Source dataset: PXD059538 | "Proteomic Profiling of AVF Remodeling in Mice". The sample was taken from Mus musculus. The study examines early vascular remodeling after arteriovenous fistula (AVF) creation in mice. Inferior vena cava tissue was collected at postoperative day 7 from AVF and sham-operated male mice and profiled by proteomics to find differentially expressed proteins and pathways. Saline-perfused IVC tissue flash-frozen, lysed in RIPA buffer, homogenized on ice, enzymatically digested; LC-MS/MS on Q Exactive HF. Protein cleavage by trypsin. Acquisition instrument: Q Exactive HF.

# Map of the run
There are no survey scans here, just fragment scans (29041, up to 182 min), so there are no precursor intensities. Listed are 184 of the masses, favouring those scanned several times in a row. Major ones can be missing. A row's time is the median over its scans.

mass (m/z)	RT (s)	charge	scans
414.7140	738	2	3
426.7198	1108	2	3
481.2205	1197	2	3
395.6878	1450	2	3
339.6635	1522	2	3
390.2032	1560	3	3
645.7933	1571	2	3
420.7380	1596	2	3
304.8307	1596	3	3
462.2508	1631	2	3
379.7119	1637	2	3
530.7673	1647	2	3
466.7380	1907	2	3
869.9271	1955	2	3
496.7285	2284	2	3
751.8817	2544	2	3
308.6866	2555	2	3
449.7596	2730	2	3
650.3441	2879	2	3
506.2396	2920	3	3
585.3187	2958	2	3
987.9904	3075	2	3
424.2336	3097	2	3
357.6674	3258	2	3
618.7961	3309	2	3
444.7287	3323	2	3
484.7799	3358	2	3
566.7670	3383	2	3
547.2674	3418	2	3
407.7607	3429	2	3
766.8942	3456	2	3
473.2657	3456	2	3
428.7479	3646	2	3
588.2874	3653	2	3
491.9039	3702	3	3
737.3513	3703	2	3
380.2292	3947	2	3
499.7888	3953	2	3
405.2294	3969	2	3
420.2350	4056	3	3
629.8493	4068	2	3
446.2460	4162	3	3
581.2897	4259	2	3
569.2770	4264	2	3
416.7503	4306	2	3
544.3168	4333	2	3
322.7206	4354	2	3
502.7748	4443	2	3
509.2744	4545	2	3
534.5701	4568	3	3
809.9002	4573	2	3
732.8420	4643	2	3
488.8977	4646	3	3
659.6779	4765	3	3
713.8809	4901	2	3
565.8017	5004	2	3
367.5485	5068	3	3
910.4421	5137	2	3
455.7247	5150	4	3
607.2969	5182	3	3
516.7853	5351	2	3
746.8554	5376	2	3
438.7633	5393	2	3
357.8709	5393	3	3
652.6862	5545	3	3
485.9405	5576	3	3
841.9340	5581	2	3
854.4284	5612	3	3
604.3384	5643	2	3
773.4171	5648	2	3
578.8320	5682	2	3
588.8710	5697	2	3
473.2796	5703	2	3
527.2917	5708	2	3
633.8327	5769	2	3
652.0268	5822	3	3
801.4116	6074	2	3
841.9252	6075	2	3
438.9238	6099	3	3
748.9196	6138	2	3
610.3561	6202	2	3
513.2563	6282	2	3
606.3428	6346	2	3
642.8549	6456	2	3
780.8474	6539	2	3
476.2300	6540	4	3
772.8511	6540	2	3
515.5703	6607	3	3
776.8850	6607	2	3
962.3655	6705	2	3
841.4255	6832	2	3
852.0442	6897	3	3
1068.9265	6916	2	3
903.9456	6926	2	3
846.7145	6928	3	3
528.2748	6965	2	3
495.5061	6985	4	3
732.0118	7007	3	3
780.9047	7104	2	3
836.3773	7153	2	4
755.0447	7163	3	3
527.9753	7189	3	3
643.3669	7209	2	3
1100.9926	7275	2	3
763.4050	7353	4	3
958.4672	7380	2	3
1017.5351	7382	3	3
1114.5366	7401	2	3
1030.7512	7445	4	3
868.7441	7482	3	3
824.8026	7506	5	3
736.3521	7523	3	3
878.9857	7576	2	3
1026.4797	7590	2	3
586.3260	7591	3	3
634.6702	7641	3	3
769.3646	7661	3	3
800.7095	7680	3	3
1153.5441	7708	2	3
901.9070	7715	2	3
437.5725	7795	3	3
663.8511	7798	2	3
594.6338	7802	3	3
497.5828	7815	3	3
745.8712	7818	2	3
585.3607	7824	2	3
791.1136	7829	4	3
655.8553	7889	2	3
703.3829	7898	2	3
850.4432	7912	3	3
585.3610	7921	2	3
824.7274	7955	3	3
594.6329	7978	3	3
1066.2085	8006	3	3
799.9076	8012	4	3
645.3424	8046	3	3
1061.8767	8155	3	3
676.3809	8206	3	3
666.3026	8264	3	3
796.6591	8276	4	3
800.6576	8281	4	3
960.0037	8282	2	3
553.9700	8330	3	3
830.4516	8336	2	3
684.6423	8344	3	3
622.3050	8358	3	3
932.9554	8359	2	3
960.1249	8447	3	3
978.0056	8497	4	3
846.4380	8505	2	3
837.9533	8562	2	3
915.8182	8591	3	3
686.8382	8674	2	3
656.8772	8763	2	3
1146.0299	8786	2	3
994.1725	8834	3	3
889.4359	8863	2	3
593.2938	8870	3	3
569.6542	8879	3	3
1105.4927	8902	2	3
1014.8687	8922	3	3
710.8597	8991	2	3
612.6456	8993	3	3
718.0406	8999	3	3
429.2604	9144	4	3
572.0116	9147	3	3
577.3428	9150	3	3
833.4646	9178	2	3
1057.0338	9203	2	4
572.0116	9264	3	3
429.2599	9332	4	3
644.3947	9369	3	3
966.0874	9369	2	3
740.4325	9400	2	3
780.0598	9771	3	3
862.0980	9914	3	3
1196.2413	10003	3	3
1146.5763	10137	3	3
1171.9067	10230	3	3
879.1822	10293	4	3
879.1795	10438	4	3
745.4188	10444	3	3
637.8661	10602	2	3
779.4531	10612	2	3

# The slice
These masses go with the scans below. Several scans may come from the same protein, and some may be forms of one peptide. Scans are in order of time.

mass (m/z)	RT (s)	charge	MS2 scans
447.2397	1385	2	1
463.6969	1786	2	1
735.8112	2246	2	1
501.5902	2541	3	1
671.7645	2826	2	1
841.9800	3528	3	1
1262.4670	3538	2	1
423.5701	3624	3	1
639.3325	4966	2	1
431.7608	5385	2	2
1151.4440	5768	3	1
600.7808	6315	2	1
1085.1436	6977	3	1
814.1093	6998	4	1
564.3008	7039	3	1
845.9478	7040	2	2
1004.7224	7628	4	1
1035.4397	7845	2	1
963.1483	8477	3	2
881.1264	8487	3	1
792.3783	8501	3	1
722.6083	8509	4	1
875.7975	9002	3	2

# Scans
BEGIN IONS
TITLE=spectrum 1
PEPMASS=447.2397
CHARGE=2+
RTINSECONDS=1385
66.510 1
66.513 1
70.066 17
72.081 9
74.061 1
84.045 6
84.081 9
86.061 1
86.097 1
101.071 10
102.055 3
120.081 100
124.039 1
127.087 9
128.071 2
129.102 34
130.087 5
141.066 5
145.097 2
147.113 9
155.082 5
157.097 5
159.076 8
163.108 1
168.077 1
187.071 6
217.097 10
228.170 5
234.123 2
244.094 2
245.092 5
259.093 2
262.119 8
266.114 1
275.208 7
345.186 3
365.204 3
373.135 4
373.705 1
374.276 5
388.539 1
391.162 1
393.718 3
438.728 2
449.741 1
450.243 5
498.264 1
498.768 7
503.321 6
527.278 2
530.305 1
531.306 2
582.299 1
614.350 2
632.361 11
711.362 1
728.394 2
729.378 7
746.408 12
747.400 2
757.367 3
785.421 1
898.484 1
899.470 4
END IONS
Top hit: FNEEVKK
Probability: 99%
Runners-up: none
Protein: Integrin beta-3 (Itgb3, O54890)
Peaks accounted for: y1 +K at 147.11 | y2 +K at 275.21 | y3 +V at 374.28 | y4 +E at 503.32 | y5 +E at 632.36 | y6 +N at 746.41 | y6^2 at 373.71 | b2 +FN at 262.12 | b3 +E at 391.16 | y1-H2O at 129.10 | y1-NH3 at 130.09 | y5-H2O at 614.35 | y6-H2O at 728.39 | y6-NH3 at 729.38 | b2-NH3 at 245.09 | a2 at 234.12 | p-NH3^2 at 438.73 | VK internal at 228.17 | NE internal at 244.09 | EE internal at 259.09 | NEE internal at 373.14 | immonium V at 72.08 | immonium E-H2O at 84.05 | immonium K-NH3 at 84.08 | immonium E at 102.06 | immonium F at 120.08

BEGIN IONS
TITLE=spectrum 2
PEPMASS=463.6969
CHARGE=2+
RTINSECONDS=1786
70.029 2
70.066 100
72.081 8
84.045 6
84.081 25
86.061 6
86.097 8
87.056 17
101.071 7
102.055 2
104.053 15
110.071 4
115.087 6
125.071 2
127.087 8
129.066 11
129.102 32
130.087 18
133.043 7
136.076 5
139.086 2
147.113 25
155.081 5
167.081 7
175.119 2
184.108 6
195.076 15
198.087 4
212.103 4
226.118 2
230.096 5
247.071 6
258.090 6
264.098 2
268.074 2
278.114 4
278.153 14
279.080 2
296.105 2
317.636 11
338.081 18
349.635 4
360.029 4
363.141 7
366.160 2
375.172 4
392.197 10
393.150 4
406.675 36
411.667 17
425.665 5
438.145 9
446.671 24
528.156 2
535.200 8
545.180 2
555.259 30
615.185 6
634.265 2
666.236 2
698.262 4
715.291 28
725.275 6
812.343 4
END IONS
Top hit: NPC[+57.0215]YNMK
Probability: 99%
Runners-up: none
Protein: Integrin beta-3 (Itgb3, O54890)
Peaks accounted for: y1 +K at 147.11 | y2 +M at 278.15 | y3 +N at 392.20 | y4 +Y at 555.26 | y5 +C[+57.0215] at 715.29 | y6 +P at 812.34 | y6^2 at 406.68 | b2 +NP at 212.10 | b4 +C[+57.0215]Y at 535.20 | y1-H2O at 129.10 | y1-NH3 at 130.09 | y3-NH3 at 375.17 | y5-NH3 at 698.26 | y5-NH3^2 at 349.64 | b2-NH3 at 195.08 | a1 at 87.06 | a2 at 184.11 | PC[+57.0215]-CO internal at 230.10 | PC[+57.0215] internal at 258.09 | YN internal at 278.11 | C[+57.0215]YN internal at 438.15 | PC[+57.0215]YNM internal at 666.24 | immonium P at 70.07 | immonium K-NH3 at 84.08 | immonium M at 104.05 | immonium C(cam) at 133.04 | immonium Y at 136.08

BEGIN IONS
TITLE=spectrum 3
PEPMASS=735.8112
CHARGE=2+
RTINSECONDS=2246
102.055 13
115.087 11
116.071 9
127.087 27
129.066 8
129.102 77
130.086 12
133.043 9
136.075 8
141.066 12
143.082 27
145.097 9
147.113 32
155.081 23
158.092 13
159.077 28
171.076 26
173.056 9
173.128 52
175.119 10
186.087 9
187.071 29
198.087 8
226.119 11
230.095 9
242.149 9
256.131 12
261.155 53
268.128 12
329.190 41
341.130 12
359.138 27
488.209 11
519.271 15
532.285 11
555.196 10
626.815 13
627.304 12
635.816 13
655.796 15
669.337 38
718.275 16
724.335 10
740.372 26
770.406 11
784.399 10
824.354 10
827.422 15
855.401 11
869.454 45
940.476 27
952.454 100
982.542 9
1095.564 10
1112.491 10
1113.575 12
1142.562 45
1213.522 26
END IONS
Top hit: C[+57.0215]PTC[+57.0215]PDAC[+57.0215]SFKK
Probability: 99%
Runners-up: none
Protein: Integrin beta-3 (Itgb3, O54890)
Peaks accounted for: y1 +K at 147.11 | y5 at 669.34 | y6 +A at 740.37 | y7 +D at 855.40 | y8 +P at 952.45 | y9 +C[+57.0215] at 1112.49 | y10 +T at 1213.52 | y11^2 +P at 655.80 | b3 +C[+57.0215]PT at 359.14 | y1-H2O at 129.10 | y1-NH3 at 130.09 | b3-H2O at 341.13 | a1 at 133.04 | a2 at 230.10

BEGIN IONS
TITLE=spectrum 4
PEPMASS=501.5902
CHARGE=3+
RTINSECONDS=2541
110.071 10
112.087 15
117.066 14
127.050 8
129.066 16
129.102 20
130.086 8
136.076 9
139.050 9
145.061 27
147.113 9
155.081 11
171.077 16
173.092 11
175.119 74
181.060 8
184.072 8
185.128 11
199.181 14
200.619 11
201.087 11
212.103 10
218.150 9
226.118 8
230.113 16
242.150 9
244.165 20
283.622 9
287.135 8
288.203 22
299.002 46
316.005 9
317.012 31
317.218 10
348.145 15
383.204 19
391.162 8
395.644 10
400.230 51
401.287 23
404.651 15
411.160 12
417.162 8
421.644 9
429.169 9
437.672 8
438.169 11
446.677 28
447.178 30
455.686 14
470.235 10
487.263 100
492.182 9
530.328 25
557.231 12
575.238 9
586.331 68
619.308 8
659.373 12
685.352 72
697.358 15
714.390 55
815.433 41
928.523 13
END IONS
Top hit: GSGSSAQITQVSPQR
Probability: 99%
Runners-up: none
Protein: Integrin beta-3 (Itgb3, O54890)
Peaks accounted for: y1 +R at 175.12 | y3 +PQ at 400.23 | y3^2 at 200.62 | y4 +S at 487.26 | y5 +V at 586.33 | y6 +Q at 714.39 | y7 +T at 815.43 | y8 +I at 928.52 | b2 +GS at 145.06 | b7 at 575.24 | y3-NH3 at 383.20 | y4-NH3 at 470.24 | y6-NH3 at 697.36 | b2-H2O at 127.05 | b3-H2O at 184.07 | b6-H2O at 429.17 | b7-H2O at 557.23 | a2 at 117.07 | TQ-H2O internal at 212.10 | PQ internal at 226.12 | TQ internal at 230.11 | QI internal at 242.15 | SAQ internal at 287.14 | immonium R-NH3 at 112.09

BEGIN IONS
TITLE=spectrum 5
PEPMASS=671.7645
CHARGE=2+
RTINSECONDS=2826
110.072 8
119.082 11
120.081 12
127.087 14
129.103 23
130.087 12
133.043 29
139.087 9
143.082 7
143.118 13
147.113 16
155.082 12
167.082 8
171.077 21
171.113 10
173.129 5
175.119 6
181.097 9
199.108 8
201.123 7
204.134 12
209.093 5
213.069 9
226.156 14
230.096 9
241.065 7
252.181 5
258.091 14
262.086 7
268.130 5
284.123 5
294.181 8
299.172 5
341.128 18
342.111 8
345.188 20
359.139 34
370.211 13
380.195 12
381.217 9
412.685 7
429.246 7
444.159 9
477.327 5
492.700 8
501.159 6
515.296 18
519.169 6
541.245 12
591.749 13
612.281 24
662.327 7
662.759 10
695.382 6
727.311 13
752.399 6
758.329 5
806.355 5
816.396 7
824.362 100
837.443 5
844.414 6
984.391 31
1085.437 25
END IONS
Relative to scan 3, the neutral mass is about 128.09 Da lighter. Recurring here: that scan's b3 and y1. Shifted by that mass: scan 3's y5 to 541.25 (y4 here), y6 to 612.28 (y5 here), y7 to 727.31 (y6 here), y8 to 824.36 (y7 here), y9 to 984.39 (y8 here).
Top hit: C[+57.0215]PTC[+57.0215]PDAC[+57.0215]SFK
Probability: 99%
Runners-up: none
Protein: Integrin beta-3 (Itgb3, O54890)
Peaks accounted for: y1 +K at 147.11 | y2 +F at 294.18 | y3 +S at 381.22 | y4 +C[+57.0215] at 541.25 | y5 +A at 612.28 | y6 +D at 727.31 | y7 +P at 824.36 | y7^2 at 412.69 | y8 +C[+57.0215] at 984.39 | y8^2 at 492.70 | y9 +T at 1085.44 | y10^2 +P at 591.75 | b2 +C[+57.0215]P at 258.09 | b3 +T at 359.14 | b4 +C[+57.0215] at 519.17 | y1-H2O at 129.10 | y1-NH3 at 130.09 | y7-H2O at 806.36 | b3-H2O at 341.13 | b4-H2O at 501.16 | a1 at 133.04 | a2 at 230.10 | p-H2O^2 at 662.76 | PT-CO internal at 171.11 | PT-H2O internal at 181.10 | PT internal at 199.11 | TC[+57.0215] internal at 262.09 | PDA internal at 284.12 | C[+57.0215]PDA internal at 444.16 | immonium F at 120.08

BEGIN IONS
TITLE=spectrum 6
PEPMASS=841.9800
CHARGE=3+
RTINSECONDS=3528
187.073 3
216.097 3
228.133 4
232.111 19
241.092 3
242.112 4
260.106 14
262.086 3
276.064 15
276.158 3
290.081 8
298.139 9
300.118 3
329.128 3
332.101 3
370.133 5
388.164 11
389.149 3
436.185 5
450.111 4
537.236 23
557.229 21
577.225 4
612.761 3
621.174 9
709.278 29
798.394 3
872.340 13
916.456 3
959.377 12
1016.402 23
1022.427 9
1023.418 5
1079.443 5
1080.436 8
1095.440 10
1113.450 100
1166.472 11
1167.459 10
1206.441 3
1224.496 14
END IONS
Top hit: GNC[+57.0215]EC[+57.0215]GSC[+57.0215]VC[+57.0215]VQPGSYGDTC[+57.0215]EK
Probability: 90%
Runners-up: none
Protein: Integrin beta-3 (Itgb3, O54890)
Peaks accounted for: y2 +EK at 276.16 | y3 +C[+57.0215] at 436.19 | y4 +T at 537.24 | y6 +GD at 709.28 | y7 +Y at 872.34 | y8 +S at 959.38 | y9 +G at 1016.40 | y10 +P at 1113.45 | y10^2 at 557.23 | b3 +GNC[+57.0215] at 332.10 | b5 +EC[+57.0215] at 621.17 | y10-H2O at 1095.44 | y11-NH3 at 1224.50 | VQ internal at 228.13 | C[+57.0215]V-CO internal at 232.11 | PGS internal at 242.11 | C[+57.0215]V internal at 260.11 | TC[+57.0215] internal at 262.09 | C[+57.0215]E internal at 290.08 | C[+57.0215]VQ internal at 388.16 | C[+57.0215]EC[+57.0215] internal at 450.11 | PGSYGD internal at 577.23

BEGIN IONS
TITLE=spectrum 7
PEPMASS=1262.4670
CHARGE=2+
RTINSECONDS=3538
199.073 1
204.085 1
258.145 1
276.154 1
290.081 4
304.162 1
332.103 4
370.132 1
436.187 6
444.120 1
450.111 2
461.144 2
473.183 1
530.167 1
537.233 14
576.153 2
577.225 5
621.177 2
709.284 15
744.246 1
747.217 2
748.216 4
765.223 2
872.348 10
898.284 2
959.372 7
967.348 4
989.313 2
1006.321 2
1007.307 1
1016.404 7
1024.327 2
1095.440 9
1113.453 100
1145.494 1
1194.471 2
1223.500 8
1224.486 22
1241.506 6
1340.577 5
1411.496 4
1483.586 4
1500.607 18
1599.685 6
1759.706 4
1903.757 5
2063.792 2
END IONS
The same neutral mass as scan 6, in a different charge state and at about the same time. The peaks in common include scan 6's y2, y3, y4, y6, y7, y8, y9 and y10.
Top hit: GNC[+57.0215]EC[+57.0215]GSC[+57.0215]VC[+57.0215]VQPGSYGDTC[+57.0215]EK
Probability: 99%
Runners-up: none
Protein: Integrin beta-3 (Itgb3, O54890)
Peaks accounted for: y2 +EK at 276.15 | y3 +C[+57.0215] at 436.19 | y4 +T at 537.23 | y6 +GD at 709.28 | y7 +Y at 872.35 | y8 +S at 959.37 | y9 +G at 1016.40 | y10 +P at 1113.45 | y11 +Q at 1241.51 | y12 +V at 1340.58 | y13 +C[+57.0215] at 1500.61 | y14 +V at 1599.69 | y15 +C[+57.0215] at 1759.71 | y17 +GS at 1903.76 | y18 +C[+57.0215] at 2063.79 | b3 +GNC[+57.0215] at 332.10 | b4 +E at 461.14 | b5 +C[+57.0215] at 621.18 | b7 +GS at 765.22 | b9 +C[+57.0215]V at 1024.33 | b12 +C[+57.0215]VQ at 1411.50 | y2-H2O at 258.15 | y10-H2O at 1095.44 | y11-H2O at 1223.50 | y11-NH3 at 1224.49 | y13-NH3 at 1483.59 | b4-NH3 at 444.12 | b7-H2O at 747.22 | b7-NH3 at 748.22 | b9-H2O at 1006.32 | b9-NH3 at 1007.31 | C[+57.0215]E internal at 290.08 | C[+57.0215]EC[+57.0215] internal at 450.11 | PGSYGD internal at 577.23

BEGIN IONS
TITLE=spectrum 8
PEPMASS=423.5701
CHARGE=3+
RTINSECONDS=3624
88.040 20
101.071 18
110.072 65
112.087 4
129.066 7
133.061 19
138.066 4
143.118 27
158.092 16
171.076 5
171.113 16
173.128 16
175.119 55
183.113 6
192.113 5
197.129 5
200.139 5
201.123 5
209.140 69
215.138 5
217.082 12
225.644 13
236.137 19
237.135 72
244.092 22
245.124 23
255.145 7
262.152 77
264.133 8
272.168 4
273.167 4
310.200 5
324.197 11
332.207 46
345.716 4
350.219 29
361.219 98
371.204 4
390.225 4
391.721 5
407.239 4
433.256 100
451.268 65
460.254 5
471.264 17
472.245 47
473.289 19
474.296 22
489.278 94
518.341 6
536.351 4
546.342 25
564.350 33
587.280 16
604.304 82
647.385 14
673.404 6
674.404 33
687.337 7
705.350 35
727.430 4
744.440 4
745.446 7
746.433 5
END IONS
Top hit: HVLTLTDQVSR
Probability: 99%
Runners-up: none
Protein: Integrin beta-3 (Itgb3, O54890)
Peaks accounted for: y1 +R at 175.12 | y2 +S at 262.15 | y3 +V at 361.22 | y4 +Q at 489.28 | y5 +D at 604.30 | y6 +T at 705.35 | b2 +HV at 237.14 | b3 +L at 350.22 | b4 +T at 451.27 | b5 +L at 564.35 | y1-NH3 at 158.09 | y2-NH3 at 245.12 | y4-H2O at 471.26 | y4-H2O^2 at 236.14 | y5-NH3 at 587.28 | y6-H2O at 687.34 | b3-H2O at 332.21 | b4-H2O at 433.26 | b5-H2O at 546.34 | b6-H2O at 647.39 | b6-H2O^2 at 324.20 | a2 at 209.14 | LT-H2O internal at 197.13 | LT internal at 215.14 | TD internal at 217.08 | DQ internal at 244.09 | immonium D at 88.04 | immonium Q at 101.07 | immonium H at 110.07 | immonium R-NH3 at 112.09

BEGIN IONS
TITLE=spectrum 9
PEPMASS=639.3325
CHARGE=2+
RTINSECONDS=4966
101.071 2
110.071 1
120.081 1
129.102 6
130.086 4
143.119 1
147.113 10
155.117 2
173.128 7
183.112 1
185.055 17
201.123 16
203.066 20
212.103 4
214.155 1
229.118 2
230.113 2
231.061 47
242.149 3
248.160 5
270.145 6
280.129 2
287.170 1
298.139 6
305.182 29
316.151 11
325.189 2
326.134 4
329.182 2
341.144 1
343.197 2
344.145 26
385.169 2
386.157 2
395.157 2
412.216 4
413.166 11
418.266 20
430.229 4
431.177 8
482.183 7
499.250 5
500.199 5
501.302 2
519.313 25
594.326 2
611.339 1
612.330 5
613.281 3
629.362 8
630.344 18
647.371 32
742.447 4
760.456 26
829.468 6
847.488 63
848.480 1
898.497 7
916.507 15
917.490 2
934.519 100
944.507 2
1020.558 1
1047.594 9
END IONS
Top hit: DDLSSIQTLGTK
Probability: 99%
Runners-up: none
Protein: Integrin beta-3 (Itgb3, O54890)
Peaks accounted for: y1 +K at 147.11 | y2 +T at 248.16 | y3 +G at 305.18 | y4 +L at 418.27 | y5 +T at 519.31 | y6 +Q at 647.37 | y7 +I at 760.46 | y8 +S at 847.49 | y9 +S at 934.52 | y10 +L at 1047.59 | b2 +DD at 231.06 | b3 +L at 344.15 | b4 +S at 431.18 | y1-H2O at 129.10 | y1-NH3 at 130.09 | y3-H2O at 287.17 | y5-H2O at 501.30 | y6-H2O at 629.36 | y6-NH3 at 630.34 | y7-H2O at 742.45 | y9-H2O at 916.51 | y9-NH3 at 917.49 | b3-H2O at 326.13 | b4-H2O at 413.17 | b5-H2O at 500.20 | b6-H2O at 613.28 | a2 at 203.07 | a3 at 316.15 | LS-CO internal at 173.13 | LS-H2O internal at 183.11 | LS internal at 201.12 | QT-H2O internal at 212.10 | IQ-CO internal at 214.16 | DL internal at 229.12 | QT internal at 230.11 | IQ internal at 242.15 | IQT-H2O internal at 325.19 | SIQ internal at 329.18 | IQT internal at 343.20 | SIQT internal at 430.23 | immonium Q at 101.07

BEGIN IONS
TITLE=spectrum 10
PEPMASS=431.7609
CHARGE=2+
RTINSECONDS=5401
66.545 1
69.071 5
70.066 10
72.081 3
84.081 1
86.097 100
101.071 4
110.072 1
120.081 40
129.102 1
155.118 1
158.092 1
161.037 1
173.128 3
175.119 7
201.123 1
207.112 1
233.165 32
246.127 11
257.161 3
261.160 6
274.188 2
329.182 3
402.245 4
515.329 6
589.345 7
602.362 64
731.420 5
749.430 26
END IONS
Top hit: IFSLQVR
Probability: 99%
Runners-up: none
Protein: Integrin beta-3 (Itgb3, O54890)
Peaks accounted for: y1 +R at 175.12 | y2 +V at 274.19 | y3 +Q at 402.25 | y4 +L at 515.33 | y5 +S at 602.36 | y6 +F at 749.43 | b2 +IF at 261.16 | y1-NH3 at 158.09 | y2-NH3 at 257.16 | y6-H2O at 731.42 | a2 at 233.17 | SL-CO internal at 173.13 | SL internal at 201.12 | SLQ internal at 329.18 | immonium V at 72.08 | immonium L/I at 86.10 | immonium Q at 101.07 | immonium F at 120.08

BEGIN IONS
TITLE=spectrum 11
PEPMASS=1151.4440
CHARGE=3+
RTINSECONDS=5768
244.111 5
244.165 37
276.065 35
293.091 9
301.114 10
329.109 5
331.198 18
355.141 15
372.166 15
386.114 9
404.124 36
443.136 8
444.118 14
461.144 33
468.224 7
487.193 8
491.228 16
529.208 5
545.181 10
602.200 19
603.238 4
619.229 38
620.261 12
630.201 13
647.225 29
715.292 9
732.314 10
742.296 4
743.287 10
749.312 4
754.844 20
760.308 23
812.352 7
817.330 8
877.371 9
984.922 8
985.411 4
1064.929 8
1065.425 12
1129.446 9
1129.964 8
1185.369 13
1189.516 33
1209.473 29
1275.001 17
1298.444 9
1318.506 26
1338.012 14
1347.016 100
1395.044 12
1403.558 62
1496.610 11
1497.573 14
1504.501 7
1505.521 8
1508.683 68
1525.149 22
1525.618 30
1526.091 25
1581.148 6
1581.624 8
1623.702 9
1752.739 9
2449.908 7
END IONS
Top hit: C[+57.0215]DQGWLGSMC[+57.0215]EC[+57.0215]SEEDYRPSQQEEC[+57.0215]SPK
Probability: 99%
Runners-up: none
Protein: Integrin beta-3 (Itgb3, O54890)
Peaks accounted for: y2 +PK at 244.17 | y3 +S at 331.20 | y4 +C[+57.0215] at 491.23 | y6 +EE at 749.31 | y7 +Q at 877.37 | y10 +PSQ at 1189.52 | y12 +YR at 1508.68 | y12^2 at 754.84 | y13 +D at 1623.70 | y13^2 at 812.35 | y14 +E at 1752.74 | y16^2 +SE at 984.92 | y17^2 +C[+57.0215] at 1064.93 | y18^2 +E at 1129.45 | y19^2 +C[+57.0215] at 1209.47 | y20^2 +M at 1275.00 | y21^2 +S at 1318.51 | y22^2 +G at 1347.02 | y23^2 +L at 1403.56 | y24^2 +W at 1496.61 | b2 +C[+57.0215]D at 276.07 | b3 +Q at 404.12 | b4 +G at 461.14 | b5 +W at 647.23 | b6 +L at 760.31 | b7 +G at 817.33 | y5-NH3 at 603.24 | y22-H2O^2 at 1338.01 | y23-NH3^2 at 1395.04 | b3-H2O at 386.11 | b4-H2O at 443.14 | b4-NH3 at 444.12 | b5-NH3 at 630.20 | b6-H2O at 742.30 | b6-NH3 at 743.29 | a5 at 619.23 | a6 at 732.31 | DQG internal at 301.11 | QGW internal at 372.17 | DQGW internal at 487.19 | y17^2+i at 1065.43

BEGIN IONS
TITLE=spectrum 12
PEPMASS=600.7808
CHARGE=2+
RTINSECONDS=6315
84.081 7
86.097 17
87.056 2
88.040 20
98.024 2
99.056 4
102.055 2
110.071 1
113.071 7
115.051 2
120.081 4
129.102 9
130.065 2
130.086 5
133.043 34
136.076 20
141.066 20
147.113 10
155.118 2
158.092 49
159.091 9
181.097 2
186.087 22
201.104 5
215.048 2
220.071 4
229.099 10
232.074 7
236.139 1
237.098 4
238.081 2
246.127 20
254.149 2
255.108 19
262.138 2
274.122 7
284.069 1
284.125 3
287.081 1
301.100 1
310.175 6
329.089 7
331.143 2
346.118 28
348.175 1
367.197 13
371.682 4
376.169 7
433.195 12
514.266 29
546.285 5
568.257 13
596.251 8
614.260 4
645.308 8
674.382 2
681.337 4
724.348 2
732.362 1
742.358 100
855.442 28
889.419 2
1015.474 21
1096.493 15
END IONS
Top hit: NAC[+57.0215]LPMFGYK
Probability: 99%
Runners-up: none
Protein: Integrin beta-3 (Itgb3, O54890)
Peaks accounted for: y1 +K at 147.11 | y2 +Y at 310.18 | y3 +G at 367.20 | y4 +F at 514.27 | y5 +M at 645.31 | y6 +P at 742.36 | y6^2 at 371.68 | y7 +L at 855.44 | y8 +C[+57.0215] at 1015.47 | b2 +NA at 186.09 | b3 +C[+57.0215] at 346.12 | y1-H2O at 129.10 | y1-NH3 at 130.09 | b3-NH3 at 329.09 | a1 at 87.06 | a2 at 158.09 | PM-CO internal at 201.10 | PM internal at 229.10 | AC[+57.0215] internal at 232.07 | C[+57.0215]L-CO internal at 246.13 | C[+57.0215]L internal at 274.12 | PMF internal at 376.17 | PMFGY internal at 596.25 | immonium K-NH3 at 84.08 | immonium L/I at 86.10 | immonium F at 120.08 | immonium C(cam) at 133.04 | immonium Y at 136.08

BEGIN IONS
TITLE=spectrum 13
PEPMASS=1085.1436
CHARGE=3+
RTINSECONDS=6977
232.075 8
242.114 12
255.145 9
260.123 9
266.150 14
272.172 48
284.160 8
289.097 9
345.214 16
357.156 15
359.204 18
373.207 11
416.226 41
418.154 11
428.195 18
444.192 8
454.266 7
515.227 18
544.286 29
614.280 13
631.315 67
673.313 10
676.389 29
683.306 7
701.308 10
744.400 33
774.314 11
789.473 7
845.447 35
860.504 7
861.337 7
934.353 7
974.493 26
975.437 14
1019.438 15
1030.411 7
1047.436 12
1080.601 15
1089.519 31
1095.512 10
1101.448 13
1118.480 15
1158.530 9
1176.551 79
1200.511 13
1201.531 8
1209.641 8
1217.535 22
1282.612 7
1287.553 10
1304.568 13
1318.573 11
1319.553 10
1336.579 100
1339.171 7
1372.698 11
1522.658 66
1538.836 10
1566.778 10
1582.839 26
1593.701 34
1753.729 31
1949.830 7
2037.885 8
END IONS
Top hit: GVNSC[+57.0215]QQC[+57.0215]LAVSPVC[+57.0215]AWC[+57.0215]SDETLSQGSPR
Probability: 99%
Runners-up: none
Protein: Integrin beta-3 (Itgb3, O54890)
Peaks accounted for: y2 +PR at 272.17 | y3 +S at 359.20 | y4 +G at 416.23 | y5 +Q at 544.29 | y6 +S at 631.32 | y7 +L at 744.40 | y8 +T at 845.45 | y9 +E at 974.49 | y10 +D at 1089.52 | y11 +S at 1176.55 | y12 +C[+57.0215] at 1336.58 | y13 +W at 1522.66 | y14 +A at 1593.70 | y15 +C[+57.0215] at 1753.73 | y17 +PV at 1949.83 | y17^2 at 975.44 | b7 at 774.31 | b8 +C[+57.0215] at 934.35 | b9 +L at 1047.44 | b10 +A at 1118.48 | b11 +V at 1217.54 | b12 +S at 1304.57 | y2-NH3 at 255.15 | y11-H2O at 1158.53 | y12-H2O at 1318.57 | y12-NH3 at 1319.55 | b9-NH3 at 1030.41 | b10-NH3 at 1101.45 | b11-NH3 at 1200.51 | b12-NH3 at 1287.55 | a9 at 1019.44 | C[+57.0215]A internal at 232.08 | GSP internal at 242.11 | VSP-H2O internal at 266.15 | VSP internal at 284.16 | C[+57.0215]Q internal at 289.10 | PVC[+57.0215] internal at 357.16 | C[+57.0215]AW internal at 418.15 | PVC[+57.0215]A internal at 428.20 | SPVC[+57.0215] internal at 444.19 | PVC[+57.0215]AW internal at 614.28

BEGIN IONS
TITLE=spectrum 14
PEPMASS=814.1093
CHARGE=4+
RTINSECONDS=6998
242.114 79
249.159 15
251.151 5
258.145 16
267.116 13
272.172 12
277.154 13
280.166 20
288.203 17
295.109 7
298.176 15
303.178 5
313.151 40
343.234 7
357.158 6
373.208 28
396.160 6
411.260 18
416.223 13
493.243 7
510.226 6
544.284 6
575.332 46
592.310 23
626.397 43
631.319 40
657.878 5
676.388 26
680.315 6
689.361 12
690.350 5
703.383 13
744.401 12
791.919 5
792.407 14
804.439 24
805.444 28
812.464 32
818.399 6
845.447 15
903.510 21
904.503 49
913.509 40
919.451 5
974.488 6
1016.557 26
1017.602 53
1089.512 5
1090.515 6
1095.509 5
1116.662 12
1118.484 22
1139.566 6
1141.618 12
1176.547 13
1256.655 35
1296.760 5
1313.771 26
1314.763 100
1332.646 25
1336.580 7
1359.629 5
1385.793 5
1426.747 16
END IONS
Same neutral mass as scan 13, at another charge and at about the same time. Recurring here: that scan's y5, y6, y7, y8, y9, y10, y11 and y12.
Top hit: GVNSC[+57.0215]QQC[+57.0215]LAVSPVC[+57.0215]AWC[+57.0215]SDETLSQGSPR
Probability: 90%
Runners-up: none
Protein: Integrin beta-3 (Itgb3, O54890)
Peaks accounted for: y2 +PR at 272.17 | y4 +GS at 416.22 | y5 +Q at 544.28 | y6 +S at 631.32 | y7 +L at 744.40 | y8 +T at 845.45 | y9 +E at 974.49 | y10 +D at 1089.51 | y11 +S at 1176.55 | y12 +C[+57.0215] at 1336.58 | b10 at 1118.48 | y10+i at 1090.52

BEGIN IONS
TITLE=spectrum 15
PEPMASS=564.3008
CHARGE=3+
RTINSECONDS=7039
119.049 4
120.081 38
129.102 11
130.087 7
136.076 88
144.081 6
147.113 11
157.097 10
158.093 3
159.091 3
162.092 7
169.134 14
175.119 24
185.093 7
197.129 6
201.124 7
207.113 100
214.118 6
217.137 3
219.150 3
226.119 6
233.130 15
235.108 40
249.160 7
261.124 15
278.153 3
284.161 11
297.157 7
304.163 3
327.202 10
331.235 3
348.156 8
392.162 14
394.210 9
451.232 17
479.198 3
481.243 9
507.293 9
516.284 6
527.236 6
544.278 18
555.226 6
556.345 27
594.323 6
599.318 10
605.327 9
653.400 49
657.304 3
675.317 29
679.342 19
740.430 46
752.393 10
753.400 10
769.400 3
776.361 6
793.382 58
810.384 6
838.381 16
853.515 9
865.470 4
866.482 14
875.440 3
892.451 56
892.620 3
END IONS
Top hit: PVSPYMYISPPQAIK
Probability: 98%
Runners-up: none
Protein: Integrin beta-3 (Itgb3, O54890)
Peaks accounted for: y1 +K at 147.11 | y3 +AI at 331.24 | y5 +PQ at 556.35 | y6 +P at 653.40 | y6^2 at 327.20 | y7 +S at 740.43 | y8 +I at 853.52 | b2 +PV at 197.13 | b3 +S at 284.16 | b5 +PY at 544.28 | b6 +M at 675.32 | b7 +Y at 838.38 | y1-H2O at 129.10 | y1-NH3 at 130.09 | b6-H2O at 657.30 | a2 at 169.13 | a5 at 516.28 | a7 at 810.38 | PQA internal at 297.16 | SPY internal at 348.16 | PYM internal at 392.16 | PPQA internal at 394.21 | SPYM internal at 479.20 | PPQAI internal at 507.29 | PYMY internal at 555.23 | immonium Y at 136.08

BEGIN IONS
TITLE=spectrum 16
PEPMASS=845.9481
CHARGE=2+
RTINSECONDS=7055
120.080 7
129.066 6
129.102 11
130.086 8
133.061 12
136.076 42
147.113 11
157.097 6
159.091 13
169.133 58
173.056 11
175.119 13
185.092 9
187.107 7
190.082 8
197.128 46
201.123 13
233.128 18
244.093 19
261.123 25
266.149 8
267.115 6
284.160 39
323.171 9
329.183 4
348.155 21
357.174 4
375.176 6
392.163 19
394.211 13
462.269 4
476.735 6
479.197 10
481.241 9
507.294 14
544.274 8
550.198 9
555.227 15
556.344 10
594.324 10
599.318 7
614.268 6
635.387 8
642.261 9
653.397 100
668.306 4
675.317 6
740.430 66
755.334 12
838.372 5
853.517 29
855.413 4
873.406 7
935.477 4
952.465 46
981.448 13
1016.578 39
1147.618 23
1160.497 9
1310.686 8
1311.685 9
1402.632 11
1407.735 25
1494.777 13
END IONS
Same neutral mass as scan 15, in a different charge state and at about the same time. The peaks in common include scan 15's b5, b6, b7, y1, y5, y6, y7 and y8.
Top hit: PVSPYMYISPPQAIK
Probability: 99%
Runners-up: none
Protein: Integrin beta-3 (Itgb3, O54890)
Peaks accounted for: y1 +K at 147.11 | y5 at 556.34 | y6 +P at 653.40 | y7 +S at 740.43 | y8 +I at 853.52 | y9 +Y at 1016.58 | y10 +M at 1147.62 | y11 +Y at 1310.69 | y12 +P at 1407.74 | y13 +S at 1494.78 | b2 +PV at 197.13 | b3 +S at 284.16 | b5 +PY at 544.27 | b6 +M at 675.32 | b7 +Y at 838.37 | y1-H2O at 129.10 | y1-NH3 at 130.09 | b3-H2O at 266.15 | a2 at 169.13 | SP-CO internal at 157.10 | SP internal at 185.09 | VS internal at 187.11 | IS internal at 201.12 | PY-CO internal at 233.13 | PY internal at 261.12 | PPQ internal at 323.17 | SPY internal at 348.16 | PYM internal at 392.16 | PPQA internal at 394.21 | SPYM internal at 479.20 | PPQAI internal at 507.29 | PYMY internal at 555.23 | PYMYI internal at 668.31 | immonium Y at 136.08 | y11+i at 1311.69

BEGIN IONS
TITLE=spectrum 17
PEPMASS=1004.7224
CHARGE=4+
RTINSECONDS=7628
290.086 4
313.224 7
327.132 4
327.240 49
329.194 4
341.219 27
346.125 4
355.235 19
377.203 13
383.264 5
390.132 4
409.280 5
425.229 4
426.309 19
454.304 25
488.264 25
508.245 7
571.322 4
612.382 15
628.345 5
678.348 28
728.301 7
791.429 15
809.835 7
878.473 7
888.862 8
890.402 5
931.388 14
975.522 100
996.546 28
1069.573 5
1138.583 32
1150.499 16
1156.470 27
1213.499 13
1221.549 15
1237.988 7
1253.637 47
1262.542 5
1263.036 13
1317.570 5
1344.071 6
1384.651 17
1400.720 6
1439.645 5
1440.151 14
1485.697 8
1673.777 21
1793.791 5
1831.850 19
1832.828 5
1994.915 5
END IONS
Top hit: LAGIVLPNDGHC[+57.0215]HIGTDNHYSASTTMDYPSLGLMTEK
Probability: 90%
Runners-up: none
Protein: Integrin beta-3 (Itgb3, O54890)
Peaks accounted for: y3 +TEK at 377.20 | y4 +M at 508.25 | y6 +GL at 678.35 | y7 +L at 791.43 | y8 +S at 878.47 | y9 +P at 975.52 | y9^2 at 488.26 | y10 +Y at 1138.58 | y12 +MD at 1384.65 | y13 +T at 1485.70 | y15 +ST at 1673.78 | y17 +SA at 1831.85 | y18 +Y at 1994.92 | y31^3 at 1150.50 | b4 at 355.24 | b5 +V at 454.30 | b27^2 at 1439.65 | b11-H2O at 1069.57 | a4 at 327.24 | a5 at 426.31 | PND internal at 327.13 | AGIV internal at 341.22 | GIVL internal at 383.26 | b27^2+i at 1440.15

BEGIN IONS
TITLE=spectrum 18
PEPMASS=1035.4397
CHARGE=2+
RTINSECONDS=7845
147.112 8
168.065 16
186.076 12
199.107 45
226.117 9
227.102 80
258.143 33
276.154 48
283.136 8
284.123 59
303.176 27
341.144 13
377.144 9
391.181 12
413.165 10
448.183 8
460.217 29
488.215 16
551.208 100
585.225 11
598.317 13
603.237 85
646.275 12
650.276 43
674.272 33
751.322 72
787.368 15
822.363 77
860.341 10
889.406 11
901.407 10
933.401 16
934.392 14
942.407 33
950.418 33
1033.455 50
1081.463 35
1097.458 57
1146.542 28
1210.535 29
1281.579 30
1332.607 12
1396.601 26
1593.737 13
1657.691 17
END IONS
Top hit: DAPEGGFDAIM[+15.9949]QATVC[+57.0215]DEK
Probability: 99%
Runners-up: none
Protein: Integrin beta-3 (Itgb3, O54890)
Peaks accounted for: y1 +K at 147.11 | y2 +E at 276.15 | y3 +D at 391.18 | y4 +C[+57.0215] at 551.21 | y5 +V at 650.28 | y6 +T at 751.32 | y7 +A at 822.36 | y8 +Q at 950.42 | y9 +M[+15.9949] at 1097.46 | y10 +I at 1210.54 | y11 +A at 1281.58 | y12 +D at 1396.60 | y15 +GGF at 1657.69 | y17^2 +PE at 942.41 | b3 +DAP at 284.12 | b4 +E at 413.17 | b7 +GGF at 674.27 | b9 +DA at 860.34 | y2-H2O at 258.14 | y8-NH3 at 933.40 | y9-CH4SO at 1033.46 | y10-CH4SO at 1146.54 | y12-CH4SO at 1332.61 | a7 at 646.28 | PE-CO internal at 199.11 | PE internal at 227.10 | PEGG internal at 341.14 | GGFD internal at 377.14 | M[+15.9949]QAT internal at 448.18 | AIM[+15.9949]Q internal at 460.22 | PEGGF internal at 488.22 | PEGGFD internal at 603.24

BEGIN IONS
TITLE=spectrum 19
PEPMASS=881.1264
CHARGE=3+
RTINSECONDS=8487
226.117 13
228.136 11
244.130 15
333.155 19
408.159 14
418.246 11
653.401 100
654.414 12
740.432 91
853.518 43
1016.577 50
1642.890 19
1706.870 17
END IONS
Relative to scan 16, the neutral mass is about 950.48 Da heavier. Recurring here: that scan's y6, y7, y8 and y9.
Top hit: IGFGAFVDKPVSPYM[+15.9949]YISPPQAIK
Probability: 60%
Runners-up: none of these (confidence 40%)
Protein: Integrin beta-3 (Itgb3, O54890), if the peptide is right
Peaks accounted for: y6 at 653.40 | y7 +S at 740.43 | y8 +I at 853.52 | y9 +Y at 1016.58 | y15 at 1706.87 | y15-CH4SO at 1642.89 | PQ internal at 226.12 | DK internal at 244.13 | GFGA internal at 333.16 | PYM[+15.9949] internal at 408.16

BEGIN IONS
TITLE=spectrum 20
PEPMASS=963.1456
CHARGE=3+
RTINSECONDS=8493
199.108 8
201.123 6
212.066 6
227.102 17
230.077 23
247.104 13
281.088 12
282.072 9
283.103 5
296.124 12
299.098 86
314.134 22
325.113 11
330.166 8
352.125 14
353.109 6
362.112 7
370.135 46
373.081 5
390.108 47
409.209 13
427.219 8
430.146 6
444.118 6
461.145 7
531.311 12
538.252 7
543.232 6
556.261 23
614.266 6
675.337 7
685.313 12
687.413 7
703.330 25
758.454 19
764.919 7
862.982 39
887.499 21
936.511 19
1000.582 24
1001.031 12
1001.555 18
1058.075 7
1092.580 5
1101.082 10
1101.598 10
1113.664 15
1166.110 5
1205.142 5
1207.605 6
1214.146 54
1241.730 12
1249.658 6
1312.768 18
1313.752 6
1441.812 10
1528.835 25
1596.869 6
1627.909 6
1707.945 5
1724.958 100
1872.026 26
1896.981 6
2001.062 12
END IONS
Top hit: DNC[+57.0215]APESIEFPVSEAQILEARPLSSK
Probability: 99%
Runners-up: none
Protein: Integrin beta-3 (Itgb3, O54890)
Peaks accounted for: y5 at 531.31 | y6 +R at 687.41 | y7 +A at 758.45 | y8 +E at 887.50 | y9 +L at 1000.58 | y10 +I at 1113.66 | y11 +Q at 1241.73 | y12 +A at 1312.77 | y13 +E at 1441.81 | y14 +S at 1528.84 | y14^2 at 764.92 | y15 +V at 1627.91 | y16 +P at 1724.96 | y16^2 at 862.98 | y17 +F at 1872.03 | y17^2 at 936.51 | y18 +E at 2001.06 | y18^2 at 1001.03 | y20^2 +SI at 1101.08 | y22^2 +PE at 1214.15 | y23^2 +A at 1249.66 | b2 +DN at 230.08 | b3 +C[+57.0215] at 390.11 | b4 +A at 461.15 | y16-NH3 at 1707.95 | y20-NH3^2 at 1092.58 | y22-H2O^2 at 1205.14 | b2-H2O at 212.07 | b3-NH3 at 373.08 | b4-NH3 at 444.12 | a3 at 362.11 | PE-CO internal at 199.11 | SI internal at 201.12 | PE internal at 227.10 | PES-H2O internal at 296.12 | PES internal at 314.13 | ESI internal at 330.17 | PESI internal at 427.22 | PESIE internal at 556.26 | PESIEF internal at 703.33

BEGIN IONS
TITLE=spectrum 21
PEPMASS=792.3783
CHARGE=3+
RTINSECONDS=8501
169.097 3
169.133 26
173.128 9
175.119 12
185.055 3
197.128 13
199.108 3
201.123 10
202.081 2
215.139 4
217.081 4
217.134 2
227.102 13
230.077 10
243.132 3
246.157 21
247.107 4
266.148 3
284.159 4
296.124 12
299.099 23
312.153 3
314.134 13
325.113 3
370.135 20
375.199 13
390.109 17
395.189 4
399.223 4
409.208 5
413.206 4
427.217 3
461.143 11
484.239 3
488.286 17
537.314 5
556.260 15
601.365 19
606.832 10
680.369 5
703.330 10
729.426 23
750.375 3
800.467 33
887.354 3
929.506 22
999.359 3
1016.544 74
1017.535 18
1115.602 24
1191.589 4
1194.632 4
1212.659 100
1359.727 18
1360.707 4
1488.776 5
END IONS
Compared with scan 20, this peptide measures about 512.30 Da lighter. Recurring here: that scan's b2, b3 and b4. Shifted by that mass: that scan's y7 to 246.16 (y2 here), y8 to 375.20 (y3 here), y9 to 488.29 (y4 here), y10 to 601.37 (y5 here), y11 to 729.43 (y6 here).
Top hit: DNC[+57.0215]APESIEFPVSEAQILEAR
Probability: 99%
Runners-up: none
Protein: Integrin beta-3 (Itgb3, O54890)
Peaks accounted for: y1 +R at 175.12 | y2 +A at 246.16 | y3 +E at 375.20 | y4 +L at 488.29 | y5 +I at 601.37 | y6 +Q at 729.43 | y7 +A at 800.47 | y8 +E at 929.51 | y9 +S at 1016.54 | y10 +V at 1115.60 | y11 +P at 1212.66 | y11^2 at 606.83 | y12 +F at 1359.73 | y12^2 at 680.37 | y13 +E at 1488.78 | b2 +DN at 230.08 | b3 +C[+57.0215] at 390.11 | b4 +A at 461.14 | b8 at 887.35 | y11-H2O at 1194.63 | b9-NH3 at 999.36 | a2 at 202.08 | AP internal at 169.10 | PV-CO internal at 169.13 | SI-CO internal at 173.13 | PV internal at 197.13 | PE-CO internal at 199.11 | SI internal at 201.12 | IE-CO internal at 215.14 | ES internal at 217.08 | PE internal at 227.10 | IE internal at 243.13 | PVS-H2O internal at 266.15 | PVS internal at 284.16 | PES-H2O internal at 296.12 | PES internal at 314.13 | PVSE internal at 413.21 | PESI internal at 427.22 | PVSEA internal at 484.24 | PESIE internal at 556.26 | PESIEF internal at 703.33

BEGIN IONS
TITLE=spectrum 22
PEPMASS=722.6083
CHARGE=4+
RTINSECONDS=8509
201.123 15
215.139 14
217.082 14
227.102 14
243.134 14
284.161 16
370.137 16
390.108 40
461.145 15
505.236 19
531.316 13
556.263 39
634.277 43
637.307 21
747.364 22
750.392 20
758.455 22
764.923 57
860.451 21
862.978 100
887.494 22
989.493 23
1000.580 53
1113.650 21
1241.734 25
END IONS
Same neutral mass as scan 20, in a different charge state and at about the same time. Shared peaks include that scan's y5, y7, y8, y9, y10, y11, y14^2 and y16^2.
Top hit: DNC[+57.0215]APESIEFPVSEAQILEARPLSSK
Probability: 90%
Runners-up: none
Protein: Integrin beta-3 (Itgb3, O54890)
Peaks accounted for: y5 at 531.32 | y7 +AR at 758.46 | y8 +E at 887.49 | y9 +L at 1000.58 | y10 +I at 1113.65 | y11 +Q at 1241.73 | y14^2 +SEA at 764.92 | y16^2 +PV at 862.98 | b3 +DNC[+57.0215] at 390.11 | b4 +A at 461.15 | SI internal at 201.12 | IE-CO internal at 215.14 | ES internal at 217.08 | PE internal at 227.10 | IE internal at 243.13 | PVS internal at 284.16 | PESIE internal at 556.26

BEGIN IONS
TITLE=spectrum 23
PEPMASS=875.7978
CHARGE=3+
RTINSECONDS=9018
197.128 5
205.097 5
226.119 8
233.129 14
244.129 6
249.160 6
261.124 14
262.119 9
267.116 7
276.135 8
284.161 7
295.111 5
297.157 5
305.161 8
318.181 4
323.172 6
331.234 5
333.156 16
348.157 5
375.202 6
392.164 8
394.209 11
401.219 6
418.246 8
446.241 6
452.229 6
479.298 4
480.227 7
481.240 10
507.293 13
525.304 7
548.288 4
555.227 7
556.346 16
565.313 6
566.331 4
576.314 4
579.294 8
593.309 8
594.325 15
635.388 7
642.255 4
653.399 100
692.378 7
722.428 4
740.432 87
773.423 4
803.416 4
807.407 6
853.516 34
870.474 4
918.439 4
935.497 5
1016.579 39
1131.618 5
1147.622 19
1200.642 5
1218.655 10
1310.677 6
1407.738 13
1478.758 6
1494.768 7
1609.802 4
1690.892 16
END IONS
Compared with scan 16, the neutral mass is about 934.49 Da heavier. Shared peaks include scan 16's y6, y7, y8, y9, y10, y11, y12 and y13. Shifted by that mass: that scan's b2 to 1131.62 (b11 here), b3 to 1218.66 (b12 here), b5 to 1478.76 (b14 here), b6 to 1609.80 (b15 here).
Top hit: IGFGAFVDKPVSPYMYISPPQAIK
Probability: 99%
Runners-up: none
Protein: Integrin beta-3 (Itgb3, O54890)
Peaks accounted for: y3 +AIK at 331.23 | y5 +PQ at 556.35 | y6 +P at 653.40 | y7 +S at 740.43 | y8 +I at 853.52 | y9 +Y at 1016.58 | y10 +M at 1147.62 | y11 +Y at 1310.68 | y12 +P at 1407.74 | y13 +S at 1494.77 | y15 +PV at 1690.89 | b3 +IGF at 318.18 | b4 +G at 375.20 | b5 +A at 446.24 | b6 +F at 593.31 | b7 +V at 692.38 | b8 +D at 807.41 | b9 +K at 935.50 | b11 +PV at 1131.62 | b12 +S at 1218.66 | b14 +PY at 1478.76 | b15 +M at 1609.80 | y10-H2O^2 at 565.31 | b12-H2O at 1200.64 | a5 at 418.25 | PV internal at 197.13 | GF internal at 205.10 | PQ internal at 226.12 | PY-CO internal at 233.13 | DK internal at 244.13 | PY internal at 261.12 | GFG internal at 262.12 | YM-CO internal at 267.12 | FGA internal at 276.14 | PVS internal at 284.16 | YM internal at 295.11 | PQA internal at 297.16 | PPQ internal at 323.17 | GFGA internal at 333.16 | SPY internal at 348.16 | PYM internal at 392.16 | PPQA internal at 394.21 | PPQAI internal at 507.29 | PYMY internal at 555.23

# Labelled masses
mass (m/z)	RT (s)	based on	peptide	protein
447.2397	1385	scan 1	FNEEVKK	Itgb3
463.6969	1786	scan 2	NPC[+57.0215]YNMK	Itgb3
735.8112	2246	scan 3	C[+57.0215]PTC[+57.0215]PDAC[+57.0215]SFKK	Itgb3
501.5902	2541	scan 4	GSGSSAQITQVSPQR	Itgb3
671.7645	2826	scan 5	C[+57.0215]PTC[+57.0215]PDAC[+57.0215]SFK	Itgb3
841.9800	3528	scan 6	GNC[+57.0215]EC[+57.0215]GSC[+57.0215]VC[+57.0215]VQPGSYGDTC[+57.0215]EK	Itgb3
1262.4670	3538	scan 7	GNC[+57.0215]EC[+57.0215]GSC[+57.0215]VC[+57.0215]VQPGSYGDTC[+57.0215]EK	Itgb3
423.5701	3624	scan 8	HVLTLTDQVSR	Itgb3
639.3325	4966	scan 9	DDLSSIQTLGTK	Itgb3
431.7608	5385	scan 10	IFSLQVR	Itgb3
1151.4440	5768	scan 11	C[+57.0215]DQGWLGSMC[+57.0215]EC[+57.0215]SEEDYRPSQQEEC[+57.0215]SPK	Itgb3
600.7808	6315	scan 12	NAC[+57.0215]LPMFGYK	Itgb3
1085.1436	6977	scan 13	GVNSC[+57.0215]QQC[+57.0215]LAVSPVC[+57.0215]AWC[+57.0215]SDETLSQGSPR	Itgb3
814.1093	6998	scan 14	GVNSC[+57.0215]QQC[+57.0215]LAVSPVC[+57.0215]AWC[+57.0215]SDETLSQGSPR	Itgb3
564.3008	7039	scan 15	PVSPYMYISPPQAIK	Itgb3
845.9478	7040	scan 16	PVSPYMYISPPQAIK	Itgb3
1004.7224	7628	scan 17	LAGIVLPNDGHC[+57.0215]HIGTDNHYSASTTMDYPSLGLMTEK	Itgb3
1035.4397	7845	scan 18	DAPEGGFDAIM[+15.9949]QATVC[+57.0215]DEK	Itgb3
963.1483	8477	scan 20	DNC[+57.0215]APESIEFPVSEAQILEARPLSSK	Itgb3
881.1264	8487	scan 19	IGFGAFVDKPVSPYM[+15.9949]YISPPQAIK (uncertain)	Itgb3, if the peptide is right
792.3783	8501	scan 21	DNC[+57.0215]APESIEFPVSEAQILEAR	Itgb3
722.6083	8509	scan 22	DNC[+57.0215]APESIEFPVSEAQILEARPLSSK	Itgb3
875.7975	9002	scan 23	IGFGAFVDKPVSPYMYISPPQAIK	Itgb3

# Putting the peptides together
- Scans 1, 2, 3, 4, 5, 6, 7, 8, 9, 10, 11, 12, 13, 14, 15, 16, 17, 18, 20, 21, 22 and 23: 18 peptides of Integrin beta-3 (Itgb3, O54890). These scans cover residues 34-62, 72-112, 124-130, 151-162, 176-234, 242-260, 287-323, 487-514 and 604-637 of its 787 residues. Scan 19 may belong here too.